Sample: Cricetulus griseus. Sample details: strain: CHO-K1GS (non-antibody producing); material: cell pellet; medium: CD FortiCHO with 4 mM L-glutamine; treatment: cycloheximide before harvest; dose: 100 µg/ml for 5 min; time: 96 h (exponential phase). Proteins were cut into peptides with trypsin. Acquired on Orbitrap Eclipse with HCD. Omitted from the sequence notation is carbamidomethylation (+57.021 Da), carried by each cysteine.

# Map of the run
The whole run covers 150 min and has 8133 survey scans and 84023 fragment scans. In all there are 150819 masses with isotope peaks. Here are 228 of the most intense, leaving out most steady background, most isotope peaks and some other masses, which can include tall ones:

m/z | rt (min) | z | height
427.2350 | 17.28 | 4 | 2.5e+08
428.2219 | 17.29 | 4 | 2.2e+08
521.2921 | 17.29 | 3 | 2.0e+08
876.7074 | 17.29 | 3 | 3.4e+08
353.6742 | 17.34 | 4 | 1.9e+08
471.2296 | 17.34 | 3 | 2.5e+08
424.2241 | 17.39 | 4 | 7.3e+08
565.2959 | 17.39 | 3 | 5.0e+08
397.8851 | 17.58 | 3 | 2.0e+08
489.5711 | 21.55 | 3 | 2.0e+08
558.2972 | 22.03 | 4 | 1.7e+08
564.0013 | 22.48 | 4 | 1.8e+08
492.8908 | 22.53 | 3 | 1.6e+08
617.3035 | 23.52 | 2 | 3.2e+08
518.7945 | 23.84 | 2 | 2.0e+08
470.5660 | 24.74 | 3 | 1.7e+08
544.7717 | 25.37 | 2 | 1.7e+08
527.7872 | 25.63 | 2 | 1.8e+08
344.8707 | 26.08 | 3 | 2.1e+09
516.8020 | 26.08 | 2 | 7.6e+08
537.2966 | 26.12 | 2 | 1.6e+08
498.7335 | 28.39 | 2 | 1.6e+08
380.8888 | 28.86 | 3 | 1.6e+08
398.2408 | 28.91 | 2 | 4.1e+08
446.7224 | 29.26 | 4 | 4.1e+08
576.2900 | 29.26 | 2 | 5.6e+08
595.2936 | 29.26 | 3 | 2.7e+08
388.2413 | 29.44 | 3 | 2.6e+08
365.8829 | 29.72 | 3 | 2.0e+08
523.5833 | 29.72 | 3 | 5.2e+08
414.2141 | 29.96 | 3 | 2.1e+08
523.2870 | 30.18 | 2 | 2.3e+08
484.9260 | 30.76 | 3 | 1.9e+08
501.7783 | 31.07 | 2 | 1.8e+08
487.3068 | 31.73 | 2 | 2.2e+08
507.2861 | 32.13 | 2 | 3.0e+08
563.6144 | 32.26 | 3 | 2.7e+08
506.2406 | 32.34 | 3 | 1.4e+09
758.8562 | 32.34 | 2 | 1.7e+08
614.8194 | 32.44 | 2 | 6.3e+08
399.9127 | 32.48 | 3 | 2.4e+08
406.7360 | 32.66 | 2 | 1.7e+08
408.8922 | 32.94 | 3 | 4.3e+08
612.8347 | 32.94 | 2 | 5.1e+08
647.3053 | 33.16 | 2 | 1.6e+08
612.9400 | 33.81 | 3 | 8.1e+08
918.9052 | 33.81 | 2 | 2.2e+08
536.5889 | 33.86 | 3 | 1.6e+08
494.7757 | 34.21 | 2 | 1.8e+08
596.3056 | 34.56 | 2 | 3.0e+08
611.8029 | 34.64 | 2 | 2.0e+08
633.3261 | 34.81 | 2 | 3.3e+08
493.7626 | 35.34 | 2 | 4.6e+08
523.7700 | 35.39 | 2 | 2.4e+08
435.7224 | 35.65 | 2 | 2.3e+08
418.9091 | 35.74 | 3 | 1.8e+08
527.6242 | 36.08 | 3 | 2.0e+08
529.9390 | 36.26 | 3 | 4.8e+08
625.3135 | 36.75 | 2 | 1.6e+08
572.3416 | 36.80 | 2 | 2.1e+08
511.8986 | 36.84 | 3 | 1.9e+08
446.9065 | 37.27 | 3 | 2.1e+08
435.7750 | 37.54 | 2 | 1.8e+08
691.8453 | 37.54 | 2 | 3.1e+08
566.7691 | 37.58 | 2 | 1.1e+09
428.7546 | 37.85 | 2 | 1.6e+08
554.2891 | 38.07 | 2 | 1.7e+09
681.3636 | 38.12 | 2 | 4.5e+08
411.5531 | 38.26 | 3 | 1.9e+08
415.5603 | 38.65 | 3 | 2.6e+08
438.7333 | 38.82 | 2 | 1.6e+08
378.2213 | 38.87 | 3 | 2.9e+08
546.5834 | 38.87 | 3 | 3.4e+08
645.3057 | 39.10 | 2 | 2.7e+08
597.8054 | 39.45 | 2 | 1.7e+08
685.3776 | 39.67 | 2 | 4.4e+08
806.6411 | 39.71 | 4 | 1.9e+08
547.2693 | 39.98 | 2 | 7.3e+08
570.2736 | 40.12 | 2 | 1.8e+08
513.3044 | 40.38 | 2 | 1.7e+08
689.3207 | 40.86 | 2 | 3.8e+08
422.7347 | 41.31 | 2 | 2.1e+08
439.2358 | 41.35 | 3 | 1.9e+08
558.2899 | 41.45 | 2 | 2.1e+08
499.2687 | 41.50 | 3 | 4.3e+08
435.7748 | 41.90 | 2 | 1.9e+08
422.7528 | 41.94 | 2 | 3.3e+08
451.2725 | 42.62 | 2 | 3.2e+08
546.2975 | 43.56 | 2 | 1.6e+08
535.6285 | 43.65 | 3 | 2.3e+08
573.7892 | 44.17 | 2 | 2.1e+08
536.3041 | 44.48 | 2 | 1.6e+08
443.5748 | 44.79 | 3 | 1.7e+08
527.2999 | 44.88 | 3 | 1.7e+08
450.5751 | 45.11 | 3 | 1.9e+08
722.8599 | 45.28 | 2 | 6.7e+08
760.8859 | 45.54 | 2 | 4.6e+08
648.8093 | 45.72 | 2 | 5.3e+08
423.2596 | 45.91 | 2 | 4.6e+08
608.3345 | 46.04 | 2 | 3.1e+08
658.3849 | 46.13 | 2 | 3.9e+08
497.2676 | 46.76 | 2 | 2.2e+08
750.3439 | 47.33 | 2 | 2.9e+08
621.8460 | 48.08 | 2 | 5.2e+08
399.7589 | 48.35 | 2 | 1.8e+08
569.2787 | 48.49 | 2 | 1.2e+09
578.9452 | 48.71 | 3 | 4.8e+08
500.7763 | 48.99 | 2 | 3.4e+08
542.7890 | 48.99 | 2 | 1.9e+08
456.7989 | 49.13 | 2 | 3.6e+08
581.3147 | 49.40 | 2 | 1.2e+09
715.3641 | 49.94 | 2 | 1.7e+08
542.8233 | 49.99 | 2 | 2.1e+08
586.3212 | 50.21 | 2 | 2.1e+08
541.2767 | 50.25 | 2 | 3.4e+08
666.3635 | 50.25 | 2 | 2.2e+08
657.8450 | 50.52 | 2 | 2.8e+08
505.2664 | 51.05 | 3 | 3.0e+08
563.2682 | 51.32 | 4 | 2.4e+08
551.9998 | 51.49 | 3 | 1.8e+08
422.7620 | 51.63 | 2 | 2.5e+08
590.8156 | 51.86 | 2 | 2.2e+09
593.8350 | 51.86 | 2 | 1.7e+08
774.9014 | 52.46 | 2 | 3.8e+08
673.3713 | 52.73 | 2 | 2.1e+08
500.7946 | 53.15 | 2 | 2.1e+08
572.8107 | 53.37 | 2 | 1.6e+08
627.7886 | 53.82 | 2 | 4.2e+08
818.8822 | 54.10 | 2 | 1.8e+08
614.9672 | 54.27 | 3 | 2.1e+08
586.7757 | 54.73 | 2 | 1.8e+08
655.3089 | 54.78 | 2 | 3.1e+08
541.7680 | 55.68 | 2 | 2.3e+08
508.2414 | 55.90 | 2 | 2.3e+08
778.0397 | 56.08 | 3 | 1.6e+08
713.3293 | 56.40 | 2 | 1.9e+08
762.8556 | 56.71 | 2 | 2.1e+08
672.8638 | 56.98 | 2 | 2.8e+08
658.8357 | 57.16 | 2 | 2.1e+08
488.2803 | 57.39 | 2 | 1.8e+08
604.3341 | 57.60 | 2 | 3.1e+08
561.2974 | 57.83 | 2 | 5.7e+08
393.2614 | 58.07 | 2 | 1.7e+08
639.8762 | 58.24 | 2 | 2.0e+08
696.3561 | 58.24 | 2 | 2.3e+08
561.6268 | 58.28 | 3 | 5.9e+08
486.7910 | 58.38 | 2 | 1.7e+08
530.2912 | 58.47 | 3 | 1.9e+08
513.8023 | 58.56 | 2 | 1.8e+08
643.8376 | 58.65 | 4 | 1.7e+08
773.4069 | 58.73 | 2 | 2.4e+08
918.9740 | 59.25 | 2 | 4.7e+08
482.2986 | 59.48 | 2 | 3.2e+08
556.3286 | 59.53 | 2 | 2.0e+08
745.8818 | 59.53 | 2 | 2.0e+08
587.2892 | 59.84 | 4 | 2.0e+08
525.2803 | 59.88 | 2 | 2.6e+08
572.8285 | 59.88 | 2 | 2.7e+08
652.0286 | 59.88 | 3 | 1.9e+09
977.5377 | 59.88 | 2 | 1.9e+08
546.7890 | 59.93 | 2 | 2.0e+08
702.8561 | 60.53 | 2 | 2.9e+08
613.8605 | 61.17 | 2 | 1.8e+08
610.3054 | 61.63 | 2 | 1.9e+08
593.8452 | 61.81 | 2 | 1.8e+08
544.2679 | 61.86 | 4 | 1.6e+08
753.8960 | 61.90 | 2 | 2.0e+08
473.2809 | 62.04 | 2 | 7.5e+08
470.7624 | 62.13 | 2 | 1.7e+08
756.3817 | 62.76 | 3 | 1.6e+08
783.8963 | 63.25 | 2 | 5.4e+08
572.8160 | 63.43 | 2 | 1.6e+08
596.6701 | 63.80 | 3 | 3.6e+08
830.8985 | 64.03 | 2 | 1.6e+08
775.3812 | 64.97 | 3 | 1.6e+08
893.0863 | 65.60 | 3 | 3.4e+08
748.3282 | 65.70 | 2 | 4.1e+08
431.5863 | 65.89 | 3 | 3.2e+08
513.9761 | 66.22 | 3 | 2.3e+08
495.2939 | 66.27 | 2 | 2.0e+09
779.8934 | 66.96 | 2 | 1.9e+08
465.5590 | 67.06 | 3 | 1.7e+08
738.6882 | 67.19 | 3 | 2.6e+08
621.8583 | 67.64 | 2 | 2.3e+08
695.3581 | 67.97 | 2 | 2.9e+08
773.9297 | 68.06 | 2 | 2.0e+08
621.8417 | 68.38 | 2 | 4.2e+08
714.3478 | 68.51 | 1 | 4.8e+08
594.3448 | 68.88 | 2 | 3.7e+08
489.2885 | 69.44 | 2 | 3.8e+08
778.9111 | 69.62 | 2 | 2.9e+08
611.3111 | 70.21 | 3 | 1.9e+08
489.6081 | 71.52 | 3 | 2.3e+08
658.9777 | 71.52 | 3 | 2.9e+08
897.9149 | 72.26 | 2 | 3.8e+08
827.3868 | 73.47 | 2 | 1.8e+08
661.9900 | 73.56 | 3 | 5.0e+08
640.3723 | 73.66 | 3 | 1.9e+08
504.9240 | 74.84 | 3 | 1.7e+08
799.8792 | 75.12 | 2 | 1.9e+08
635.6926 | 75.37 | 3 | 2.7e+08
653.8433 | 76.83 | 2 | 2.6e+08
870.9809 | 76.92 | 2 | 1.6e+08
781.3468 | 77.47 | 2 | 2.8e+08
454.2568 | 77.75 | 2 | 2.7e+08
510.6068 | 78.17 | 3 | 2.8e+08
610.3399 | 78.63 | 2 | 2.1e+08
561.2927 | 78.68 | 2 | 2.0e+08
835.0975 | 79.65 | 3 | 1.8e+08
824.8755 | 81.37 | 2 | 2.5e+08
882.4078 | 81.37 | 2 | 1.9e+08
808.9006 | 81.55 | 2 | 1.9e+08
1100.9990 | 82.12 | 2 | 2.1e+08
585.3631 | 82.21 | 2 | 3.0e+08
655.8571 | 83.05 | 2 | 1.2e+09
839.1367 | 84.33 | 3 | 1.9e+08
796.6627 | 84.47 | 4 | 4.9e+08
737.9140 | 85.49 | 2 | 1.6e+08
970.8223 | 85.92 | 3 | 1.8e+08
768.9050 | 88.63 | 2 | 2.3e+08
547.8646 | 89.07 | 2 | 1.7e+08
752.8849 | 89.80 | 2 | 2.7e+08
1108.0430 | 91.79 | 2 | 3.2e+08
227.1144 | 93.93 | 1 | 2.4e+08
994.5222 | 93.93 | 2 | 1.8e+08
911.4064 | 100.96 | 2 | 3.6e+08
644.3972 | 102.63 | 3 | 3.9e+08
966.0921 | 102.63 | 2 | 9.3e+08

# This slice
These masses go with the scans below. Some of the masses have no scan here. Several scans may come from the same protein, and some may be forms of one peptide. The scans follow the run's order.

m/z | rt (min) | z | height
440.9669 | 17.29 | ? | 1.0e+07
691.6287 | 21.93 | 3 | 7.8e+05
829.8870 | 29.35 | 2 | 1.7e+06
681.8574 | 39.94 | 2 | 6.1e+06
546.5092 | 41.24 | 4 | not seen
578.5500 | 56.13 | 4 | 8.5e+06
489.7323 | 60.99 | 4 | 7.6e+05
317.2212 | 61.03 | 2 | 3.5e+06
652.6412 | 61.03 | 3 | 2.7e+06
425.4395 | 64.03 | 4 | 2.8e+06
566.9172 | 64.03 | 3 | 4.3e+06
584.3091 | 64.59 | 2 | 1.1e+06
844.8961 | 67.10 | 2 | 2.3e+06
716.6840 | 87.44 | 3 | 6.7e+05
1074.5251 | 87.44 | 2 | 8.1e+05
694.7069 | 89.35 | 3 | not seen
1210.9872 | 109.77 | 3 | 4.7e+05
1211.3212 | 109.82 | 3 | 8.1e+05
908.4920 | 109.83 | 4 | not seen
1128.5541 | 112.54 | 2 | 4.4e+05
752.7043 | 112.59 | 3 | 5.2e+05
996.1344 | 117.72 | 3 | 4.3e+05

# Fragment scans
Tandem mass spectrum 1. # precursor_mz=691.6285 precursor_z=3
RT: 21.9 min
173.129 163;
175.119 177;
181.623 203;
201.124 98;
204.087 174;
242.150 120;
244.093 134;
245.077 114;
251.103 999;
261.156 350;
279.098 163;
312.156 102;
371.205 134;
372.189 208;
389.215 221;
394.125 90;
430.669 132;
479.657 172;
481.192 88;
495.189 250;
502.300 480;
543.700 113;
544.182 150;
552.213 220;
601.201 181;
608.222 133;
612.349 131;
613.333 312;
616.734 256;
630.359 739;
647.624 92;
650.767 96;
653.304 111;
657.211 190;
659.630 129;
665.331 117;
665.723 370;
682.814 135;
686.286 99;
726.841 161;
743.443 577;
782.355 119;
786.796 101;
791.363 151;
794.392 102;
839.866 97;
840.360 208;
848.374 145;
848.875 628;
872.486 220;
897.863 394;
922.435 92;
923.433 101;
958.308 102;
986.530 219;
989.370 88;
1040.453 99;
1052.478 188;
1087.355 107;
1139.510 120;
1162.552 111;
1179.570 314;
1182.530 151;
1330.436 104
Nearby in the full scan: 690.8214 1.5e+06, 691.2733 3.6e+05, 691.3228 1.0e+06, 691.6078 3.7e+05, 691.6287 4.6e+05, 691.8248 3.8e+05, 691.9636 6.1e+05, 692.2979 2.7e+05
Proposed peptides:
1) ASHHES[Phospho]DNENEIQIQNK: weak
2) AS[Phospho]HHESDNENEIQIQNK: weak
Positional isomers that this scan does not fully resolve.
From: Zinc finger MYM-type protein 4 isoform X2 (Zmym4, A0A9J7FA82)
Identified fragments under the best match:
- internal IQ, 242.150
- internal NE, 244.093
- y(2), 261.156
- y(3)-H2O, 371.205
- y(3)-NH3, 372.189
- y(3), 389.215
- b(8)-H3PO4²⁺, 430.669
- b(8)²⁺, 479.657
- b(9)-H3PO4²⁺, 495.189
- y(4), 502.300
- b(9)²⁺, 544.182
- b(10)-H3PO4²⁺, 552.213
- b(10)²⁺, 601.201
- y(5)-NH3, 613.333
- b(11)-H3PO4²⁺, 616.734
- y(5), 630.359
- b(11)-NH3²⁺, 657.211
- b(11)²⁺, 665.723
- y(6), 743.443
- y(7), 872.486
- b(15)-H2O²⁺, 897.863
- b(8), 958.308
- y(8), 986.530
- b(9)-H3PO4, 989.370
- b(9), 1087.355
- b(11), 1330.436

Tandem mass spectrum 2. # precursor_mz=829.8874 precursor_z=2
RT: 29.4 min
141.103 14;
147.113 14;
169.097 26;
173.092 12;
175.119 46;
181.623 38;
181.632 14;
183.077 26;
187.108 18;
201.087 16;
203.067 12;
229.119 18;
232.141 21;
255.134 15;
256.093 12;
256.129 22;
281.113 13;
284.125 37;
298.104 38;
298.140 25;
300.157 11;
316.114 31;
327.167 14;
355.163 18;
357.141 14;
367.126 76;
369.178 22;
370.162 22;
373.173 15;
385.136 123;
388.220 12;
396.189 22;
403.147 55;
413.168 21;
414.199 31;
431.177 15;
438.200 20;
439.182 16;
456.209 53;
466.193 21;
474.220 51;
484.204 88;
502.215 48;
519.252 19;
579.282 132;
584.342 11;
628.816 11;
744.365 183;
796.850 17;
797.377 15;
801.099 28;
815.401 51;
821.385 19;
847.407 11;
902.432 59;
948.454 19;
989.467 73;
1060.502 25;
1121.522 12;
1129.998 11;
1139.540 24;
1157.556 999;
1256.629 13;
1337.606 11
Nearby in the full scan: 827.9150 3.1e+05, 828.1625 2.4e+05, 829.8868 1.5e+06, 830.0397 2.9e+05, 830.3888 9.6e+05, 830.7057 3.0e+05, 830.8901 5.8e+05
Proposed peptides:
1) EADSVPASSAPGATGEGR: very strong
From: Testis-specific Y-encoded-like protein 1 isoform X2 (Tspyl1, A0A9J7FIS4)
Identified fragments:
- internal PA-CO, 141.103
- internal PA, 169.097
- a(2), 173.092
- y(1), 175.119
- b(2)-H2O, 183.077
- internal SV, 187.108
- b(2), 201.087
- internal DS, 203.067
- y(2), 232.141
- internal PAS, 256.129
- b(3)-H2O, 298.104
- b(3), 316.114
- internal PGAT, 327.167
- internal ADSV, 373.173
- b(4)-H2O, 385.136
- b(4), 403.147
- internal PASSA, 414.199
- a(5), 474.220
- b(5)-H2O, 484.204
- b(5), 502.215
- y(5), 519.252
- y(13)²⁺, 579.282
- y(14)²⁺, 628.816
- y(8), 744.365
- y(9), 815.401
- y(10), 902.432
- y(11), 989.467
- y(12), 1060.502
- y(13)-H2O, 1139.540
- y(13), 1157.556
- y(14), 1256.629

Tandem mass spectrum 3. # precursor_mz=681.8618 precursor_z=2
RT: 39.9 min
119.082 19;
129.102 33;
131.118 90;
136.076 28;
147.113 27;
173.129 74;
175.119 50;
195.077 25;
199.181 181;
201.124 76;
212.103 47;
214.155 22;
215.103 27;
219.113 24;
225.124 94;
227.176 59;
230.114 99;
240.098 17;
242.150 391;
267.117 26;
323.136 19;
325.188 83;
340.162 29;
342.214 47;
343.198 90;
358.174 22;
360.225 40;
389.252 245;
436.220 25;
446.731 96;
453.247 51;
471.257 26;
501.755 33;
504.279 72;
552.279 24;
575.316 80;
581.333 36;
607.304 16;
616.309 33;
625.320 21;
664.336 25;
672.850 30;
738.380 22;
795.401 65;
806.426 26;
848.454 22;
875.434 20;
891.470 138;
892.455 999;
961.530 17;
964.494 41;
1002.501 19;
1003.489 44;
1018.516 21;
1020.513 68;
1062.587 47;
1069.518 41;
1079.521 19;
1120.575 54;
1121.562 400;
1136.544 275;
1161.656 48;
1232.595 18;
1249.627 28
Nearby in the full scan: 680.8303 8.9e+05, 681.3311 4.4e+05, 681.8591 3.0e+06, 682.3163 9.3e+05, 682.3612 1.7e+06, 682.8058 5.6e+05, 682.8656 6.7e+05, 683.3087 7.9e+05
Proposed peptides:
1) IIGDASTQTDTLK: strong
From: Zinc finger MYM-type protein 4 isoform X2 (Zmym4, A0A9J7FA82)
Identified fragments:
- y(1)-H2O, 129.102
- y(1), 147.113
- a(2), 199.181
- b(2), 227.176
- y(12)-H2O²⁺, 616.309
- y(12)²⁺, 625.320
- precursor-H2O²⁺, 672.850
- y(7), 806.426
- y(9), 964.494
- y(10), 1079.521
- y(11), 1136.544
- y(12)-NH3, 1232.595
- y(12), 1249.627

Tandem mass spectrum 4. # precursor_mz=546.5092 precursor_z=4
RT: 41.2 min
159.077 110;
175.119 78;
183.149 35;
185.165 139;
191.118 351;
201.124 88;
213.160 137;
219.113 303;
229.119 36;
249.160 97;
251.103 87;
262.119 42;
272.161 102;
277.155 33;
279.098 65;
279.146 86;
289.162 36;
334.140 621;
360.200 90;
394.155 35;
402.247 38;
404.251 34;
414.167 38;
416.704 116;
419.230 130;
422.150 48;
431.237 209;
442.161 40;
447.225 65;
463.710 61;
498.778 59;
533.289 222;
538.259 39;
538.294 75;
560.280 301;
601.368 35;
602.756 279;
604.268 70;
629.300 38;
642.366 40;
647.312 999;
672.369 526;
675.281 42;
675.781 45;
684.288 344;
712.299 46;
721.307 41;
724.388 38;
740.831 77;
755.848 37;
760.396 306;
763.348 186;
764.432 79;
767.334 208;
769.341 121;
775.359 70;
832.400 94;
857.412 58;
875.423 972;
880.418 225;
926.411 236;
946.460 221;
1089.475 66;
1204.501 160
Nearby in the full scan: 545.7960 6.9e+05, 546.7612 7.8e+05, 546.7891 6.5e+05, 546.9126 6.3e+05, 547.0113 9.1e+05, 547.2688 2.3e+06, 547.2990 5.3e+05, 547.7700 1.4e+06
Proposed peptides:
1) ETAWGTSHHSMSQPIMVQR: weak
From: Pumilio RNA-binding family member 2 (Pum2, G3HDJ2), if the peptide is right
Identified fragments:
- y(1), 175.119
- y(3), 402.247
- y(4), 533.289
- b(13)-NH3²⁺, 712.299
- b(14)²⁺, 769.341
Probable co-eluting peptide: FADLSEAANR, 2+, precursor 547.27. Ions: b(2) 219.113, y(2) 289.162, b(3) 334.140, y(3) 360.200, y(4) 431.237, b(4) 447.225, y(5) 560.280, y(6) 647.312, y(7) 760.396, y(8) 875.423, y(9) 946.460

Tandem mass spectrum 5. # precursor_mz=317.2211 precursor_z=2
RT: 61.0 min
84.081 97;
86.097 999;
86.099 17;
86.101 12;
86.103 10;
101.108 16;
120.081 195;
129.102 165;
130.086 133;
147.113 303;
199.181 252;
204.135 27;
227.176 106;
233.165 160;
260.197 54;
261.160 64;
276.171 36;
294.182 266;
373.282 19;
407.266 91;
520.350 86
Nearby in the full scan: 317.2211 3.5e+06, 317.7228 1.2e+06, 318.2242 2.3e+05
Proposed peptides: none found

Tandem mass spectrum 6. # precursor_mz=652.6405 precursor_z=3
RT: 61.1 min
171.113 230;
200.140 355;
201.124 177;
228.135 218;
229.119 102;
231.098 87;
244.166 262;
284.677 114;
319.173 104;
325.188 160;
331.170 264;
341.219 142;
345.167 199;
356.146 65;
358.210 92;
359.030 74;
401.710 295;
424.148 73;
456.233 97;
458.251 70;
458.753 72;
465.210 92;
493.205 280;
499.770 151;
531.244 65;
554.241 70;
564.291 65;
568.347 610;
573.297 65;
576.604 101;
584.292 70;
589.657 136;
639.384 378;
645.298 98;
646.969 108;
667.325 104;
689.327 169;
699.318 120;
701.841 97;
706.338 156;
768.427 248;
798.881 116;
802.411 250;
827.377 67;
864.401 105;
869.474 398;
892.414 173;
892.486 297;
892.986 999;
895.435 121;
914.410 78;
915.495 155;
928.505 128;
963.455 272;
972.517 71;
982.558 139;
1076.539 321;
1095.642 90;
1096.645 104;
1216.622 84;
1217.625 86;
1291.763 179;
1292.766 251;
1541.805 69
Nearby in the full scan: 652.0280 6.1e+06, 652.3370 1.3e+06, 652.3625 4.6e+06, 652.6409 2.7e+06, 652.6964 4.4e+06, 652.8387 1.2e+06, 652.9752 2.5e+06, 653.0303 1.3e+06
Proposed peptides:
1) DLMGHIVEFSQDQHGSR: very strong
From: Pumilio RNA-binding family member 2 (Pum2, G3HDJ2)
Identified fragments:
- a(2), 201.124
- b(2), 229.119
- y(3), 319.173
- y(4), 456.233
- y(9)²⁺, 531.244
- b(5), 554.241
- y(15)³⁺, 576.604
- y(5), 584.292
- y(11)²⁺, 645.298
- precursor-NH3³⁺, 646.969
- b(6), 667.325
- y(6), 699.318
- y(12)²⁺, 701.841
- y(14)²⁺, 798.881
- y(7), 827.377
- y(15)²⁺, 864.401
- b(8), 895.435
- y(8), 914.410
Probable co-eluting peptide: VAPEEHPVLLTEAPLNPK, 3+, precursor 652.03. Ions: b(2) 171.113, y(2) 244.166, y(3) 358.210, y(5) 568.347, y(6) 639.384, y(7) 768.427, y(8) 869.474, b(9) 972.517, y(9) 982.558, y(10) 1095.642, y(12) 1291.763

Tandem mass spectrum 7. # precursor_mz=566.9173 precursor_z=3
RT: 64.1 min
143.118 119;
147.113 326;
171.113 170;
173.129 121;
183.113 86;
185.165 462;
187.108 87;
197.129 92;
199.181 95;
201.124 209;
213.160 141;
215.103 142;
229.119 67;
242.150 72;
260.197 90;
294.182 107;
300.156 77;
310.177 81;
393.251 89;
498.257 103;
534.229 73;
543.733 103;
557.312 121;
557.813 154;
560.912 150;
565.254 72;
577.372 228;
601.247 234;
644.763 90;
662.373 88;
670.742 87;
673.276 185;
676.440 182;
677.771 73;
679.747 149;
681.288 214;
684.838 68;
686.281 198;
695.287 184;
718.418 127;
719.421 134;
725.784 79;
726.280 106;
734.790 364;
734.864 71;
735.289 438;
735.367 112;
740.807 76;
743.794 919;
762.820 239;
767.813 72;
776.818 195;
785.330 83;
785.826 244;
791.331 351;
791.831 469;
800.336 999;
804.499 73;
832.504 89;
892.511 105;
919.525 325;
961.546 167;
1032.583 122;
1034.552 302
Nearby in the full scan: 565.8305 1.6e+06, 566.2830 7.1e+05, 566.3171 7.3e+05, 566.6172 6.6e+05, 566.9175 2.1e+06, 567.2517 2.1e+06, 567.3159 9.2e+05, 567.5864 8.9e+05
Proposed peptides: unassigned

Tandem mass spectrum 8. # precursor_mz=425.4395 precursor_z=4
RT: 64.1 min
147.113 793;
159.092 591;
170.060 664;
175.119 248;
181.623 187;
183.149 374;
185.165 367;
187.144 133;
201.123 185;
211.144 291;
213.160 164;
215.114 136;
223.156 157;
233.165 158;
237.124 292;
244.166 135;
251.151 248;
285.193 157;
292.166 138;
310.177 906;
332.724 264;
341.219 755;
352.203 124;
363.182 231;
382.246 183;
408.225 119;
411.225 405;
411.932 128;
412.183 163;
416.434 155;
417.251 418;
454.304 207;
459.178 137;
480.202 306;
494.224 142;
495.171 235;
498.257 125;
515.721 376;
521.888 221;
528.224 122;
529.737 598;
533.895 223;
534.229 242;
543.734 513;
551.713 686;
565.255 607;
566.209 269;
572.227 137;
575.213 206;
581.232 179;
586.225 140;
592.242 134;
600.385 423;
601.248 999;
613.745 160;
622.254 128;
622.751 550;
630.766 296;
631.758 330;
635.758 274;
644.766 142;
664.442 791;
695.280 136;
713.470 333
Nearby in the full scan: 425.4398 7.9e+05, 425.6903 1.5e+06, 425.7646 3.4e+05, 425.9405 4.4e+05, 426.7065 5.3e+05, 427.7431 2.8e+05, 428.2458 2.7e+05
Proposed peptides:
1) VLNSYWVGEDSTYK + a calcium ion in place of two protons (+37.947 Da) (site open): weak
From: Ribosomal protein L15 (Rpl15, G3H1F4), if the peptide is right
Identified fragments:
- y(1), 147.113
- immonium W, 159.092
- a(2), 185.165
- b(2), 213.160
- y(2)-H2O, 292.166
- y(2), 310.177
- y(3), 411.225
- y(4), 498.257

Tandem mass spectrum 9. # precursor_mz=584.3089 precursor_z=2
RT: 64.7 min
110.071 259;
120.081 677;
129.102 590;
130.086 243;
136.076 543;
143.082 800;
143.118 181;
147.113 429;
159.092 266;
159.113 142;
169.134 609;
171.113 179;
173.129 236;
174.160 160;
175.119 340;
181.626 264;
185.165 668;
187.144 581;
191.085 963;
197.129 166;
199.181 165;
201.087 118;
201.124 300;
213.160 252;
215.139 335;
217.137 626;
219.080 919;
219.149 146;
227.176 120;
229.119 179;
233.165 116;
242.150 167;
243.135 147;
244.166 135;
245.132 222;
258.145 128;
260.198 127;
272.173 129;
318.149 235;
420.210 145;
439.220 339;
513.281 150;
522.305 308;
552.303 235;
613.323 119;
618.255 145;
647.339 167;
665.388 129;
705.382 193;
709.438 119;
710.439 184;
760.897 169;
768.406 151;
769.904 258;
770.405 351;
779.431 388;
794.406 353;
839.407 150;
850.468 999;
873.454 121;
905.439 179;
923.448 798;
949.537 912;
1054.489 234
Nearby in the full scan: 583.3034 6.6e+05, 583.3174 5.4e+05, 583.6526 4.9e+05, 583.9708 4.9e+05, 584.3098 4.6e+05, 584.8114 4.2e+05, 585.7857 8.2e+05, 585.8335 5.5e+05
Proposed peptides:
1) SMVANLLYEK: very strong
From: Proteasome subunit beta (Psmb3, A0A3L7HBQ0)
Identified fragments:
- y(1)-H2O, 129.102
- y(1)-NH3, 130.086
- immonium Y, 136.076
- y(1), 147.113
- a(2), 191.085
- b(2), 219.080
- y(2)-H2O, 258.145
- b(3), 318.149
- y(3), 439.220
- y(4), 552.303
- y(5), 665.388
- y(6), 779.431
- y(7), 850.468
- y(8), 949.537

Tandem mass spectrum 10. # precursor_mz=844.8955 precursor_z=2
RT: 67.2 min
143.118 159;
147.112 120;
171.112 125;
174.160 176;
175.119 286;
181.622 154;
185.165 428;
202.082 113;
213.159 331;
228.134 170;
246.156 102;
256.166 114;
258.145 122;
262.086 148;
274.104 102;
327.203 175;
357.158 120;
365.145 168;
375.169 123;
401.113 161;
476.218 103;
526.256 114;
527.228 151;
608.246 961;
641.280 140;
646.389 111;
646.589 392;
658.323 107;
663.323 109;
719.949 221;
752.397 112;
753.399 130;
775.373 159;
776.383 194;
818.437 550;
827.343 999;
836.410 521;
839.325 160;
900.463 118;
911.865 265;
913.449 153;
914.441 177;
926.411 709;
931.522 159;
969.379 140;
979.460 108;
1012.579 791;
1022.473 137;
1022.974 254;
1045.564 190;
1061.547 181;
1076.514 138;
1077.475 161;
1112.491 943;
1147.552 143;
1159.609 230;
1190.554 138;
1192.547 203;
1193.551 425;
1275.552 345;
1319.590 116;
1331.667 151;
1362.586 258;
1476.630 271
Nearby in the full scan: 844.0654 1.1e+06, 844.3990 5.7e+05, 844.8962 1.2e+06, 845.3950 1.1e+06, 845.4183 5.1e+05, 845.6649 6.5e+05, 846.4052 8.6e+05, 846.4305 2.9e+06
Proposed peptides:
1) VLNSYWVGEDS[Formyl]TYK: weak
2) VLNSYWVGEDST[Formyl]YK: very weak
Positional isomers that this scan does not fully resolve.
From: Ribosomal protein L15 (Rpl15, G3H1F4)
Identified fragments under the best match:
- y(1), 147.112
- a(2), 185.165
- b(2), 213.159
- b(3), 327.203
- internal NSY, 365.145
- y(4), 526.256
- y(5), 641.280
- y(7), 827.343
- y(8), 926.411
- y(9), 1112.491
- y(10), 1275.552
- y(11), 1362.586
- y(12), 1476.630

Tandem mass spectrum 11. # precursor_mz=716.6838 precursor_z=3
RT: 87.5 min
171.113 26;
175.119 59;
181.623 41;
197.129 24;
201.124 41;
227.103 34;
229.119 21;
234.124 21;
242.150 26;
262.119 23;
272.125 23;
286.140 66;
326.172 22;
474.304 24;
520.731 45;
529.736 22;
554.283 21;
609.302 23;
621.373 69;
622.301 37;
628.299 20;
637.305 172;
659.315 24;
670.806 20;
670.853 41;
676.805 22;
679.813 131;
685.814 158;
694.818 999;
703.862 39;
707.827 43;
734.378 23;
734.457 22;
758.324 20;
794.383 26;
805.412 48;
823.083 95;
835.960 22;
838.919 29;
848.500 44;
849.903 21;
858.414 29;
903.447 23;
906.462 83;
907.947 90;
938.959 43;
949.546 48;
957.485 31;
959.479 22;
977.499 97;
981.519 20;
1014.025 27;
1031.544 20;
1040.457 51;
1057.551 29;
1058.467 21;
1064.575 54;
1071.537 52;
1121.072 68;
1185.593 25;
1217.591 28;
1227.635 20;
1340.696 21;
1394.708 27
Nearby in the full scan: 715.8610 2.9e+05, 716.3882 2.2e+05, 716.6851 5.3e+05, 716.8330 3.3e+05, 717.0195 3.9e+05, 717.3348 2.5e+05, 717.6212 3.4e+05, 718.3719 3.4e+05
Proposed peptides:
1) VPTDESEAQTLATADLDLMK: strong
From: Anion exchange protein (Slc4a2, G3HB68)
Identified fragments:
- b(2), 197.129
- y(6), 734.378
- b(7), 758.324
- y(7), 805.412
- y(8), 906.462
- y(9), 977.499
- b(10)-H2O, 1040.457
- b(10), 1058.467

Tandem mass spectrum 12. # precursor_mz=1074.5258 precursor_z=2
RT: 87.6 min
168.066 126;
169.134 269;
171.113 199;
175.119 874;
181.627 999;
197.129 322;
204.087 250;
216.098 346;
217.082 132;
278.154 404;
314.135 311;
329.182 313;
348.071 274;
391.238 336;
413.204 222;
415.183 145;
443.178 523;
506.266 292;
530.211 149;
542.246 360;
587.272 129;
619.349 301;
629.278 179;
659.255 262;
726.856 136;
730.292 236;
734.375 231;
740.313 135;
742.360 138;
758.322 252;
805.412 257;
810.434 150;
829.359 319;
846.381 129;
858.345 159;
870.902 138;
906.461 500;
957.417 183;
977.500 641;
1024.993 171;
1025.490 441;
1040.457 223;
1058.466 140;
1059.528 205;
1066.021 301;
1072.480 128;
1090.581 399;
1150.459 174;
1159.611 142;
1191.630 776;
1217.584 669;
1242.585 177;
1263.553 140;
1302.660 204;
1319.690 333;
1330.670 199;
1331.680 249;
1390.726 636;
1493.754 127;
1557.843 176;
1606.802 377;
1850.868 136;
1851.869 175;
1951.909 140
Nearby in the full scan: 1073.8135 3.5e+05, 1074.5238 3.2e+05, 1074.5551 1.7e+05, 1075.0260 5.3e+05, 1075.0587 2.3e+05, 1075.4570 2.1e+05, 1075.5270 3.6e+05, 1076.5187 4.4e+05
The same neutral mass as scan 11, at another charge and at about the same time. Shared peaks include that scan's b(2), b(7), b(10), y(6), y(7), y(8) and y(9).
Proposed peptides:
1) VPTDESEAQTLATADLDLMK: very strong
From: Anion exchange protein (Slc4a2, G3HB68)
Identified fragments:
- a(2), 169.134
- b(2), 197.129
- internal TD, 217.082
- y(2), 278.154
- internal PTD, 314.135
- y(3), 391.238
- b(4), 413.204
- internal ADLD, 415.183
- internal PTDE, 443.178
- y(4), 506.266
- internal PTDES, 530.211
- b(5), 542.246
- y(5), 619.349
- b(6), 629.278
- internal PTDESE, 659.255
- y(6), 734.375
- b(7)-H2O, 740.313
- b(7), 758.322
- y(7), 805.412
- b(8), 829.359
- y(8), 906.461
- b(9), 957.417
- y(9), 977.500
- y(19)²⁺, 1024.993
- b(10)-H2O, 1040.457
- b(10), 1058.466
- y(10), 1090.581
- y(11), 1191.630
- b(12), 1242.585
- y(12)-NH3, 1302.660
- y(12), 1319.690
- y(13), 1390.726
- y(15), 1606.802
- y(17), 1850.868
- y(17) M+1, 1851.869
- y(18), 1951.909

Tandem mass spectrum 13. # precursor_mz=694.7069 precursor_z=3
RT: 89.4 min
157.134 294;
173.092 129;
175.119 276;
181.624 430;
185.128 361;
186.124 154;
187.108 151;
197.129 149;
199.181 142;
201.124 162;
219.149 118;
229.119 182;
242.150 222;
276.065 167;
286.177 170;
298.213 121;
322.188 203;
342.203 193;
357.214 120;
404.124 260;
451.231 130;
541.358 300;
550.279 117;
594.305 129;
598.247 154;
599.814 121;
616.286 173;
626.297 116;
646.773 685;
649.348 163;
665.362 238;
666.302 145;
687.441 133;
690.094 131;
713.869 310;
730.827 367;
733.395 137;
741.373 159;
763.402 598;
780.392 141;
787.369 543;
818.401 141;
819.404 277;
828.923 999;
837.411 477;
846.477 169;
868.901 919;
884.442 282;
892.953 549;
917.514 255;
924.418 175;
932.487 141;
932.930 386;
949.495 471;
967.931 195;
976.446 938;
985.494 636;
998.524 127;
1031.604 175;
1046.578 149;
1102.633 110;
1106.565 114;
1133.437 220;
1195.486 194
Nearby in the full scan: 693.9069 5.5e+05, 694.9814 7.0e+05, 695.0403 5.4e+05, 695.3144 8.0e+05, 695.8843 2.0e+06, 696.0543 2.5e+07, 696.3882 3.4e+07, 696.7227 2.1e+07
Proposed peptides:
1) ALLQMVEVVGAAEDDPLRR: very strong
From: Anion exchange protein (Slc4a2, G3HB68)
Identified fragments:
- a(2), 157.134
- y(1), 175.119
- b(2), 185.128
- b(3), 298.213
- y(4), 541.358
- y(10)²⁺, 550.279
- y(11)²⁺, 599.814
- y(12)²⁺, 649.348
- y(13)²⁺, 713.869
- y(14)²⁺, 763.402
- y(15)²⁺, 828.923
- y(16)-NH3²⁺, 884.442
- y(16)²⁺, 892.953
- y(17)²⁺, 949.495

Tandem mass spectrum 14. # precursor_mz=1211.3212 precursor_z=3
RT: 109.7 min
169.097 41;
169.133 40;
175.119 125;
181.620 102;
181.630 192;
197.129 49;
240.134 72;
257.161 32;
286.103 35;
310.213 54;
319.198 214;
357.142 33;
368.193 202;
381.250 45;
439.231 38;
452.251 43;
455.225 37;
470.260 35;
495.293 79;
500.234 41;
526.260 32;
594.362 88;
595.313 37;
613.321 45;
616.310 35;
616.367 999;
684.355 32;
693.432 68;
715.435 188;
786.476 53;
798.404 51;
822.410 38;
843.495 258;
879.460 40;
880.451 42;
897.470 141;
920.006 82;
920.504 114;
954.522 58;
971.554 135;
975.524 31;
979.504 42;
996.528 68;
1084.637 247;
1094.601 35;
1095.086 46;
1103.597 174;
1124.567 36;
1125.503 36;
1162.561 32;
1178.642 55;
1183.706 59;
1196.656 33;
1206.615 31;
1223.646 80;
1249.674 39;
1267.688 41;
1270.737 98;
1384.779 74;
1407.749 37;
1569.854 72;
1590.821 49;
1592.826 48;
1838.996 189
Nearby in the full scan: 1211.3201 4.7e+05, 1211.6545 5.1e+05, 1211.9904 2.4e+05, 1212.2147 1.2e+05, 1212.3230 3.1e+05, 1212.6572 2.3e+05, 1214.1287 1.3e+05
Proposed peptides:
1) DSTPVIANVVSLASAPAAQPTANANSVLQGAVPTVTAK with an M+1 precursor: very strong
From: Zinc finger MYM-type protein 4 isoform X2 (Zmym4, A0A9J7FA82)
Identified fragments:
- internal AP, 169.097
- internal PV-CO, 169.133
- internal PV, 197.129
- internal APA, 240.134
- b(3)-H2O, 286.103
- internal PVI, 310.213
- y(3), 319.198
- internal PAAQ, 368.193
- internal PVIA, 381.250
- internal PTANA, 455.225
- internal PTVTA, 470.260
- internal PVIAN, 495.293
- b(5), 500.234
- internal PVIANV, 594.362
- b(6)-H2O, 595.313
- b(6), 613.321
- y(6), 616.367
- b(7), 684.355
- y(7), 715.435
- y(8), 786.476
- b(8), 798.404
- y(9), 843.495
- b(9)-H2O, 879.460
- b(9)-NH3, 880.451
- b(9), 897.470
- y(19)²⁺, 920.006
- y(19)²⁺ M+1, 920.504
- y(10)-NH3, 954.522
- y(10), 971.554
- y(20)-NH3²⁺, 975.524
- b(10)-NH3, 979.504
- b(10), 996.528
- y(11), 1084.637
- y(23)-H2O²⁺, 1094.601
- y(23)-NH3²⁺, 1095.086
- y(23)²⁺, 1103.597
- b(12)-H2O, 1178.642
- y(12), 1183.706
- b(12), 1196.656
- b(13)-H2O, 1249.674
- b(13), 1267.688
- y(13), 1270.737
- y(14), 1384.779
- b(15)-H2O, 1407.749
- y(16), 1569.854
- y(19), 1838.996

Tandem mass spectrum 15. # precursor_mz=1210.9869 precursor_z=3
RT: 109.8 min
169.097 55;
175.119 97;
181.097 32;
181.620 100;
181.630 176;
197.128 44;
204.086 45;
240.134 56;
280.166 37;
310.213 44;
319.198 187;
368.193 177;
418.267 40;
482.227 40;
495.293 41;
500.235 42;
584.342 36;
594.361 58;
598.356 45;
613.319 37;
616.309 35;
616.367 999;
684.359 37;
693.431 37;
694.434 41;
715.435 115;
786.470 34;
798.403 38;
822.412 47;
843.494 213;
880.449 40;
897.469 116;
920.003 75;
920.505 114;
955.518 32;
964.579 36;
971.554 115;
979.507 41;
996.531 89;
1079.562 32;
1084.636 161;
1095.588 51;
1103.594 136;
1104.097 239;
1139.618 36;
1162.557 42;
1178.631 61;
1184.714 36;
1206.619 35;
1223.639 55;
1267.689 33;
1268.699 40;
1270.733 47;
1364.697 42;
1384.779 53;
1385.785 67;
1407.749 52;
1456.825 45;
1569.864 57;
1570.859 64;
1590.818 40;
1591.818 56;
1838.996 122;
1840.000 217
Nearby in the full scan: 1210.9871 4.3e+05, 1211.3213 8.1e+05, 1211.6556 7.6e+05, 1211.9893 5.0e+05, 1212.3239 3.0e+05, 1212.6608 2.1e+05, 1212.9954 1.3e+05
Proposed peptides:
1) DSTPVIANVVSLASAPAAQPTANANSVLQGAVPTVTAK: very strong
From: Zinc finger MYM-type protein 4 isoform X2 (Zmym4, A0A9J7FA82)
Identified fragments:
- internal AP, 169.097
- internal PV, 197.128
- internal APA, 240.134
- internal PVI, 310.213
- y(3), 319.198
- internal PAAQ, 368.193
- y(4), 418.267
- b(5)-H2O, 482.227
- internal PVIAN, 495.293
- b(5), 500.235
- internal PVIANV, 594.361
- y(6)-H2O, 598.356
- b(6), 613.319
- y(6), 616.367
- b(7), 684.359
- y(7), 715.435
- y(8), 786.470
- b(8), 798.403
- y(9), 843.494
- b(9)-NH3, 880.449
- b(9), 897.469
- y(19)²⁺, 920.003
- y(19)²⁺ M+1, 920.505
- y(10), 971.554
- b(10)-NH3, 979.507
- b(10), 996.531
- y(11), 1084.636
- y(23)²⁺, 1103.594
- y(23)²⁺ M+1, 1104.097
- b(12)-H2O, 1178.631
- b(13), 1267.689
- b(13) M+1, 1268.699
- y(13), 1270.733
- y(14), 1384.779
- y(14) M+1, 1385.785
- b(15)-H2O, 1407.749
- y(16), 1569.864
- y(16) M+1, 1570.859
- y(19), 1838.996
- y(19) M+1, 1840.000

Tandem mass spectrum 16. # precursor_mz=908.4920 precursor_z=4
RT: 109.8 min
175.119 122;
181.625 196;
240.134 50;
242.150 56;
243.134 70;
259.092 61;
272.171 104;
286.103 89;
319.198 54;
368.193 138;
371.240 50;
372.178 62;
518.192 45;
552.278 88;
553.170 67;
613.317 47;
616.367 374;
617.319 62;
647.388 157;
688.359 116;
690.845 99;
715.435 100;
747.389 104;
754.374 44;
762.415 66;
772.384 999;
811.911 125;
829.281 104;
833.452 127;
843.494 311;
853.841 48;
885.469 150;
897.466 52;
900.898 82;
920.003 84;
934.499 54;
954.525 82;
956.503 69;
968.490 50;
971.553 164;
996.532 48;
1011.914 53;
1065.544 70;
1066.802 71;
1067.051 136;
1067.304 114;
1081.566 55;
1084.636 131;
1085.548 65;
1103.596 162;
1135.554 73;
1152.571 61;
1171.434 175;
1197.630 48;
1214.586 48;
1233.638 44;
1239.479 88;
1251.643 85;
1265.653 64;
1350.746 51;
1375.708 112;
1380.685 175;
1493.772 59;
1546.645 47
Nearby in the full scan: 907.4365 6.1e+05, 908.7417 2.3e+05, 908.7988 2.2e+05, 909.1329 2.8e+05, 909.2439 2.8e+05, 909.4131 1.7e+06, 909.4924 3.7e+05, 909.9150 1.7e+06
The same neutral mass as scan 15, in a different charge state and at about the same time. The peaks in common include scan 15's y(3), y(6), y(7), y(9), y(10), y(11), y(19)²⁺ and y(23)²⁺.
Proposed peptides:
1) DSTPVIANVVSLASAPAAQPTANANSVLQGAVPTVTAK: strong
From: Zinc finger MYM-type protein 4 isoform X2 (Zmym4, A0A9J7FA82)
Identified fragments:
- internal APA, 240.134
- b(3)-H2O, 286.103
- y(3), 319.198
- internal PAAQ, 368.193
- b(6), 613.317
- y(6), 616.367
- y(7), 715.435
- y(9), 843.494
- b(9), 897.466
- y(19)²⁺, 920.003
- y(10)-NH3, 954.525
- y(10), 971.553
- b(10), 996.532
- y(11), 1084.636
- y(23)²⁺, 1103.596

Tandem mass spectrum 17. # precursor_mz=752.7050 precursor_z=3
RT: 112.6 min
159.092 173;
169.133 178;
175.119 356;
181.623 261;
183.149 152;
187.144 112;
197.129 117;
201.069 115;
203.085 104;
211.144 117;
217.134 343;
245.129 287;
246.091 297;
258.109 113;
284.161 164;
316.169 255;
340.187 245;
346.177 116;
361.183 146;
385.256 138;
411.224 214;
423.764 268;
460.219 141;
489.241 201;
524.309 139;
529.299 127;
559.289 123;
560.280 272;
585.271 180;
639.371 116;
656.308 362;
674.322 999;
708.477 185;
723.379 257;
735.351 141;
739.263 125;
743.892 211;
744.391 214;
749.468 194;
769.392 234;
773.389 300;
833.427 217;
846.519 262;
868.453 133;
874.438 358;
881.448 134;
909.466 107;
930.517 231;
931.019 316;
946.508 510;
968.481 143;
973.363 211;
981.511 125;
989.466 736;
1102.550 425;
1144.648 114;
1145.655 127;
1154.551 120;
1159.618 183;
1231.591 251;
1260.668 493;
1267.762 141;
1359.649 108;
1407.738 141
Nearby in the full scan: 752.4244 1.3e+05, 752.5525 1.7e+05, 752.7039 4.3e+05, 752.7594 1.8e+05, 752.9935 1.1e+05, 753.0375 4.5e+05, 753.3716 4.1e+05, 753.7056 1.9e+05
Proposed peptides:
1) MNPLEAIQQELDTVNAQADR: very strong
From: Testis-specific Y-encoded-like protein 1 isoform X2 (Tspyl1, A0A9J7FIS4)
Identified fragments:
- y(1), 175.119
- internal PL-CO, 183.149
- internal PL, 211.144
- b(2), 246.091
- internal QE, 258.109
- internal PLE, 340.187
- y(3), 361.183
- internal PLEA, 411.224
- y(4), 489.241
- internal PLEAI, 524.309
- y(5), 560.280
- b(5), 585.271
- b(6), 656.308
- y(6), 674.322
- y(13)-H2O²⁺, 735.351
- b(7), 769.392
- y(7), 773.389
- y(8), 874.438
- y(9), 989.466
- y(10), 1102.550
- b(10), 1154.551
- y(11), 1231.591
- y(12), 1359.649

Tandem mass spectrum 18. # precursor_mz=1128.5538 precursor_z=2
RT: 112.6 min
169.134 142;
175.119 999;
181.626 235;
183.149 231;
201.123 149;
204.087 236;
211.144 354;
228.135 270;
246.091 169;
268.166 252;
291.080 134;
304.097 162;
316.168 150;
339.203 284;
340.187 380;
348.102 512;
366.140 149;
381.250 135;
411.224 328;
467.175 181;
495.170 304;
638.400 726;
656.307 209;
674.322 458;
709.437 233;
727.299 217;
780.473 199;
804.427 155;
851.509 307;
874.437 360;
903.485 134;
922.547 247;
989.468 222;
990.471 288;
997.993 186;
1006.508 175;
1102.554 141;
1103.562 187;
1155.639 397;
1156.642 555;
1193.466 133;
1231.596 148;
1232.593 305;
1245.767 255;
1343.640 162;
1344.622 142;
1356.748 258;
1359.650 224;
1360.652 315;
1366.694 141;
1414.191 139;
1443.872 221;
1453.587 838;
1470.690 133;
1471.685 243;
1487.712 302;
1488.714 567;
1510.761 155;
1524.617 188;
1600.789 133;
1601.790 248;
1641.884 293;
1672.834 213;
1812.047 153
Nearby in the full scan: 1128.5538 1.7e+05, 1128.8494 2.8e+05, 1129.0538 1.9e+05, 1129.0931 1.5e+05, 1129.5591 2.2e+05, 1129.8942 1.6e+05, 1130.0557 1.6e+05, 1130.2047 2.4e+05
The same neutral mass as scan 17, in a different charge state and at about the same time. Shared peaks include scan 17's b(6), y(1), y(6), y(8), y(9), y(10), y(11) and y(12).
Proposed peptides:
1) MNPLEAIQQELDTVNAQADR: very strong
From: Testis-specific Y-encoded-like protein 1 isoform X2 (Tspyl1, A0A9J7FIS4)
Identified fragments:
- y(1), 175.119
- b(2), 246.091
- internal PLE, 340.187
- internal PLEA, 411.224
- b(6), 656.307
- y(6), 674.322
- y(8), 874.437
- y(9), 989.468
- y(10), 1102.554
- y(10) M+1, 1103.562
- y(11), 1231.596
- y(12), 1359.650
- y(12) M+1, 1360.652
- y(13)-NH3, 1470.690
- y(13), 1487.712
- y(14), 1600.789
- y(14) M+1, 1601.790

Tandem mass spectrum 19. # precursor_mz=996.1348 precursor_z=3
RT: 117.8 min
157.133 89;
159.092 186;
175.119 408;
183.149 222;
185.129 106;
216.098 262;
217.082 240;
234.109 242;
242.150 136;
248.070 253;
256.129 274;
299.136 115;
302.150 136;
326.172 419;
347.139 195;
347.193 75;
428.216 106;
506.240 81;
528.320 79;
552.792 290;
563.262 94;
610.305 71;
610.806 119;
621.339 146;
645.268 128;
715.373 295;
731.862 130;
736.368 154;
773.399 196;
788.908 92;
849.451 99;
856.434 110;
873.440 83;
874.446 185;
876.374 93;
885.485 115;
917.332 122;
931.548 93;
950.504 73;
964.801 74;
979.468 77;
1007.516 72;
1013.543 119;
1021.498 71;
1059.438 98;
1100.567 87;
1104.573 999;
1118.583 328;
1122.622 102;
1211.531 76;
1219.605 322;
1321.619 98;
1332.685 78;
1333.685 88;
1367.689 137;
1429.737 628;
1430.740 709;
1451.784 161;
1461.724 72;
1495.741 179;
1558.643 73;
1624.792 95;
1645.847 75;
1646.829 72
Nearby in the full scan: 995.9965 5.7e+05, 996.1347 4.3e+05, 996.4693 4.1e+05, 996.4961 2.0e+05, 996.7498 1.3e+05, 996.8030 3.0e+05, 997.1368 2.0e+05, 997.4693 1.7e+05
Proposed peptides:
1) SCVPNSPMWYSTFPIDPGTLDTMLTR: very strong
From: Zinc finger MYM-type protein 4 isoform X2 (Zmym4, A0A9J7FA82)
Identified fragments:
- immonium W, 159.092
- y(1), 175.119
- internal DT, 217.082
- b(2), 248.070
- internal PGT, 256.129
- internal PNS, 299.136
- internal PID, 326.172
- b(3), 347.139
- y(10)²⁺, 552.792
- y(11)²⁺, 610.305
- y(5), 621.339
- b(6), 645.268
- y(13)²⁺, 715.373
- y(6), 736.368
- y(14)²⁺, 788.908
- y(7), 849.451
- y(8), 950.504
- y(9), 1007.516
- b(9), 1059.438
- y(10), 1104.573
- y(11), 1219.605
- y(12), 1332.685
- y(12) M+1, 1333.685
- y(13), 1429.737
- y(13) M+1, 1430.740
Probable co-eluting peptide: NGPVEGAFTVFSDFLTYK, 2+, precursor 996.49. Ions: y(7) 873.440, y(11) 1367.689, y(13) 1495.741, y(14) 1624.792

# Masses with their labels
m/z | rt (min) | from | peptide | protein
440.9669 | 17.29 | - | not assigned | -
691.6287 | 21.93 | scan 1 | ASHHES[Phospho]DNENEIQIQNK (site uncertain) | Zmym4
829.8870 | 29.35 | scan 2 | EADSVPASSAPGATGEGR | Tspyl1
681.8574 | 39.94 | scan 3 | IIGDASTQTDTLK | Zmym4
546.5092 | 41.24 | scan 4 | ETAWGTSHHSMSQPIMVQR (uncertain) | Pum2, if the peptide is right
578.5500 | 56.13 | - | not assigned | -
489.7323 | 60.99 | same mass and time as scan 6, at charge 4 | DLMGHIVEFSQDQHGSR | Pum2
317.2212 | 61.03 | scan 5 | not assigned | -
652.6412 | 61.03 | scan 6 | DLMGHIVEFSQDQHGSR | Pum2
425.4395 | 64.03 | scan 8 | VLNSYWVGEDSTYK + a calcium ion in place of two protons (+37.947 Da) (site open) (only a guess) | Rpl15, if the peptide is right
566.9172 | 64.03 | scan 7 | not assigned | -
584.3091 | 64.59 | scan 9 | SMVANLLYEK | Psmb3
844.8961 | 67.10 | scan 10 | VLNSYWVGEDS[Formyl]TYK (site uncertain) | Rpl15
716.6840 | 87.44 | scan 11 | VPTDESEAQTLATADLDLMK | Slc4a2
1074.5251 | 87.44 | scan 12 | VPTDESEAQTLATADLDLMK | Slc4a2
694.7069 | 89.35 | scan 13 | ALLQMVEVVGAAEDDPLRR | Slc4a2
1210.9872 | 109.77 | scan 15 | DSTPVIANVVSLASAPAAQPTANANSVLQGAVPTVTAK | Zmym4
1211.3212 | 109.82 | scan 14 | DSTPVIANVVSLASAPAAQPTANANSVLQGAVPTVTAK with an M+1 precursor | Zmym4
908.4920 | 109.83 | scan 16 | DSTPVIANVVSLASAPAAQPTANANSVLQGAVPTVTAK | Zmym4
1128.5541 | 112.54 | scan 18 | MNPLEAIQQELDTVNAQADR | Tspyl1
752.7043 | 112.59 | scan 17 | MNPLEAIQQELDTVNAQADR | Tspyl1
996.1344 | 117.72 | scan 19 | SCVPNSPMWYSTFPIDPGTLDTMLTR | Zmym4

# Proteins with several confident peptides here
- Scans 1, 3, 14, 15, 16 and 19: 4 peptides of Zinc finger MYM-type protein 4 isoform X2 (Zmym4, A0A9J7FA82). These scans cover residues 116-132, 881-931 and 1499-1524 of its 1549 residues.
- Scans 2, 17 and 18: 2 peptides of Testis-specific Y-encoded-like protein 1 isoform X2 (Tspyl1, A0A9J7FIS4). These scans cover residues 20-37 and 147-166 of its 355 residues.
- Scans 11, 12 and 13: 2 peptides of Anion exchange protein (Slc4a2, G3HB68). These scans cover residues 251-270 and 655-673 of its 1236 residues.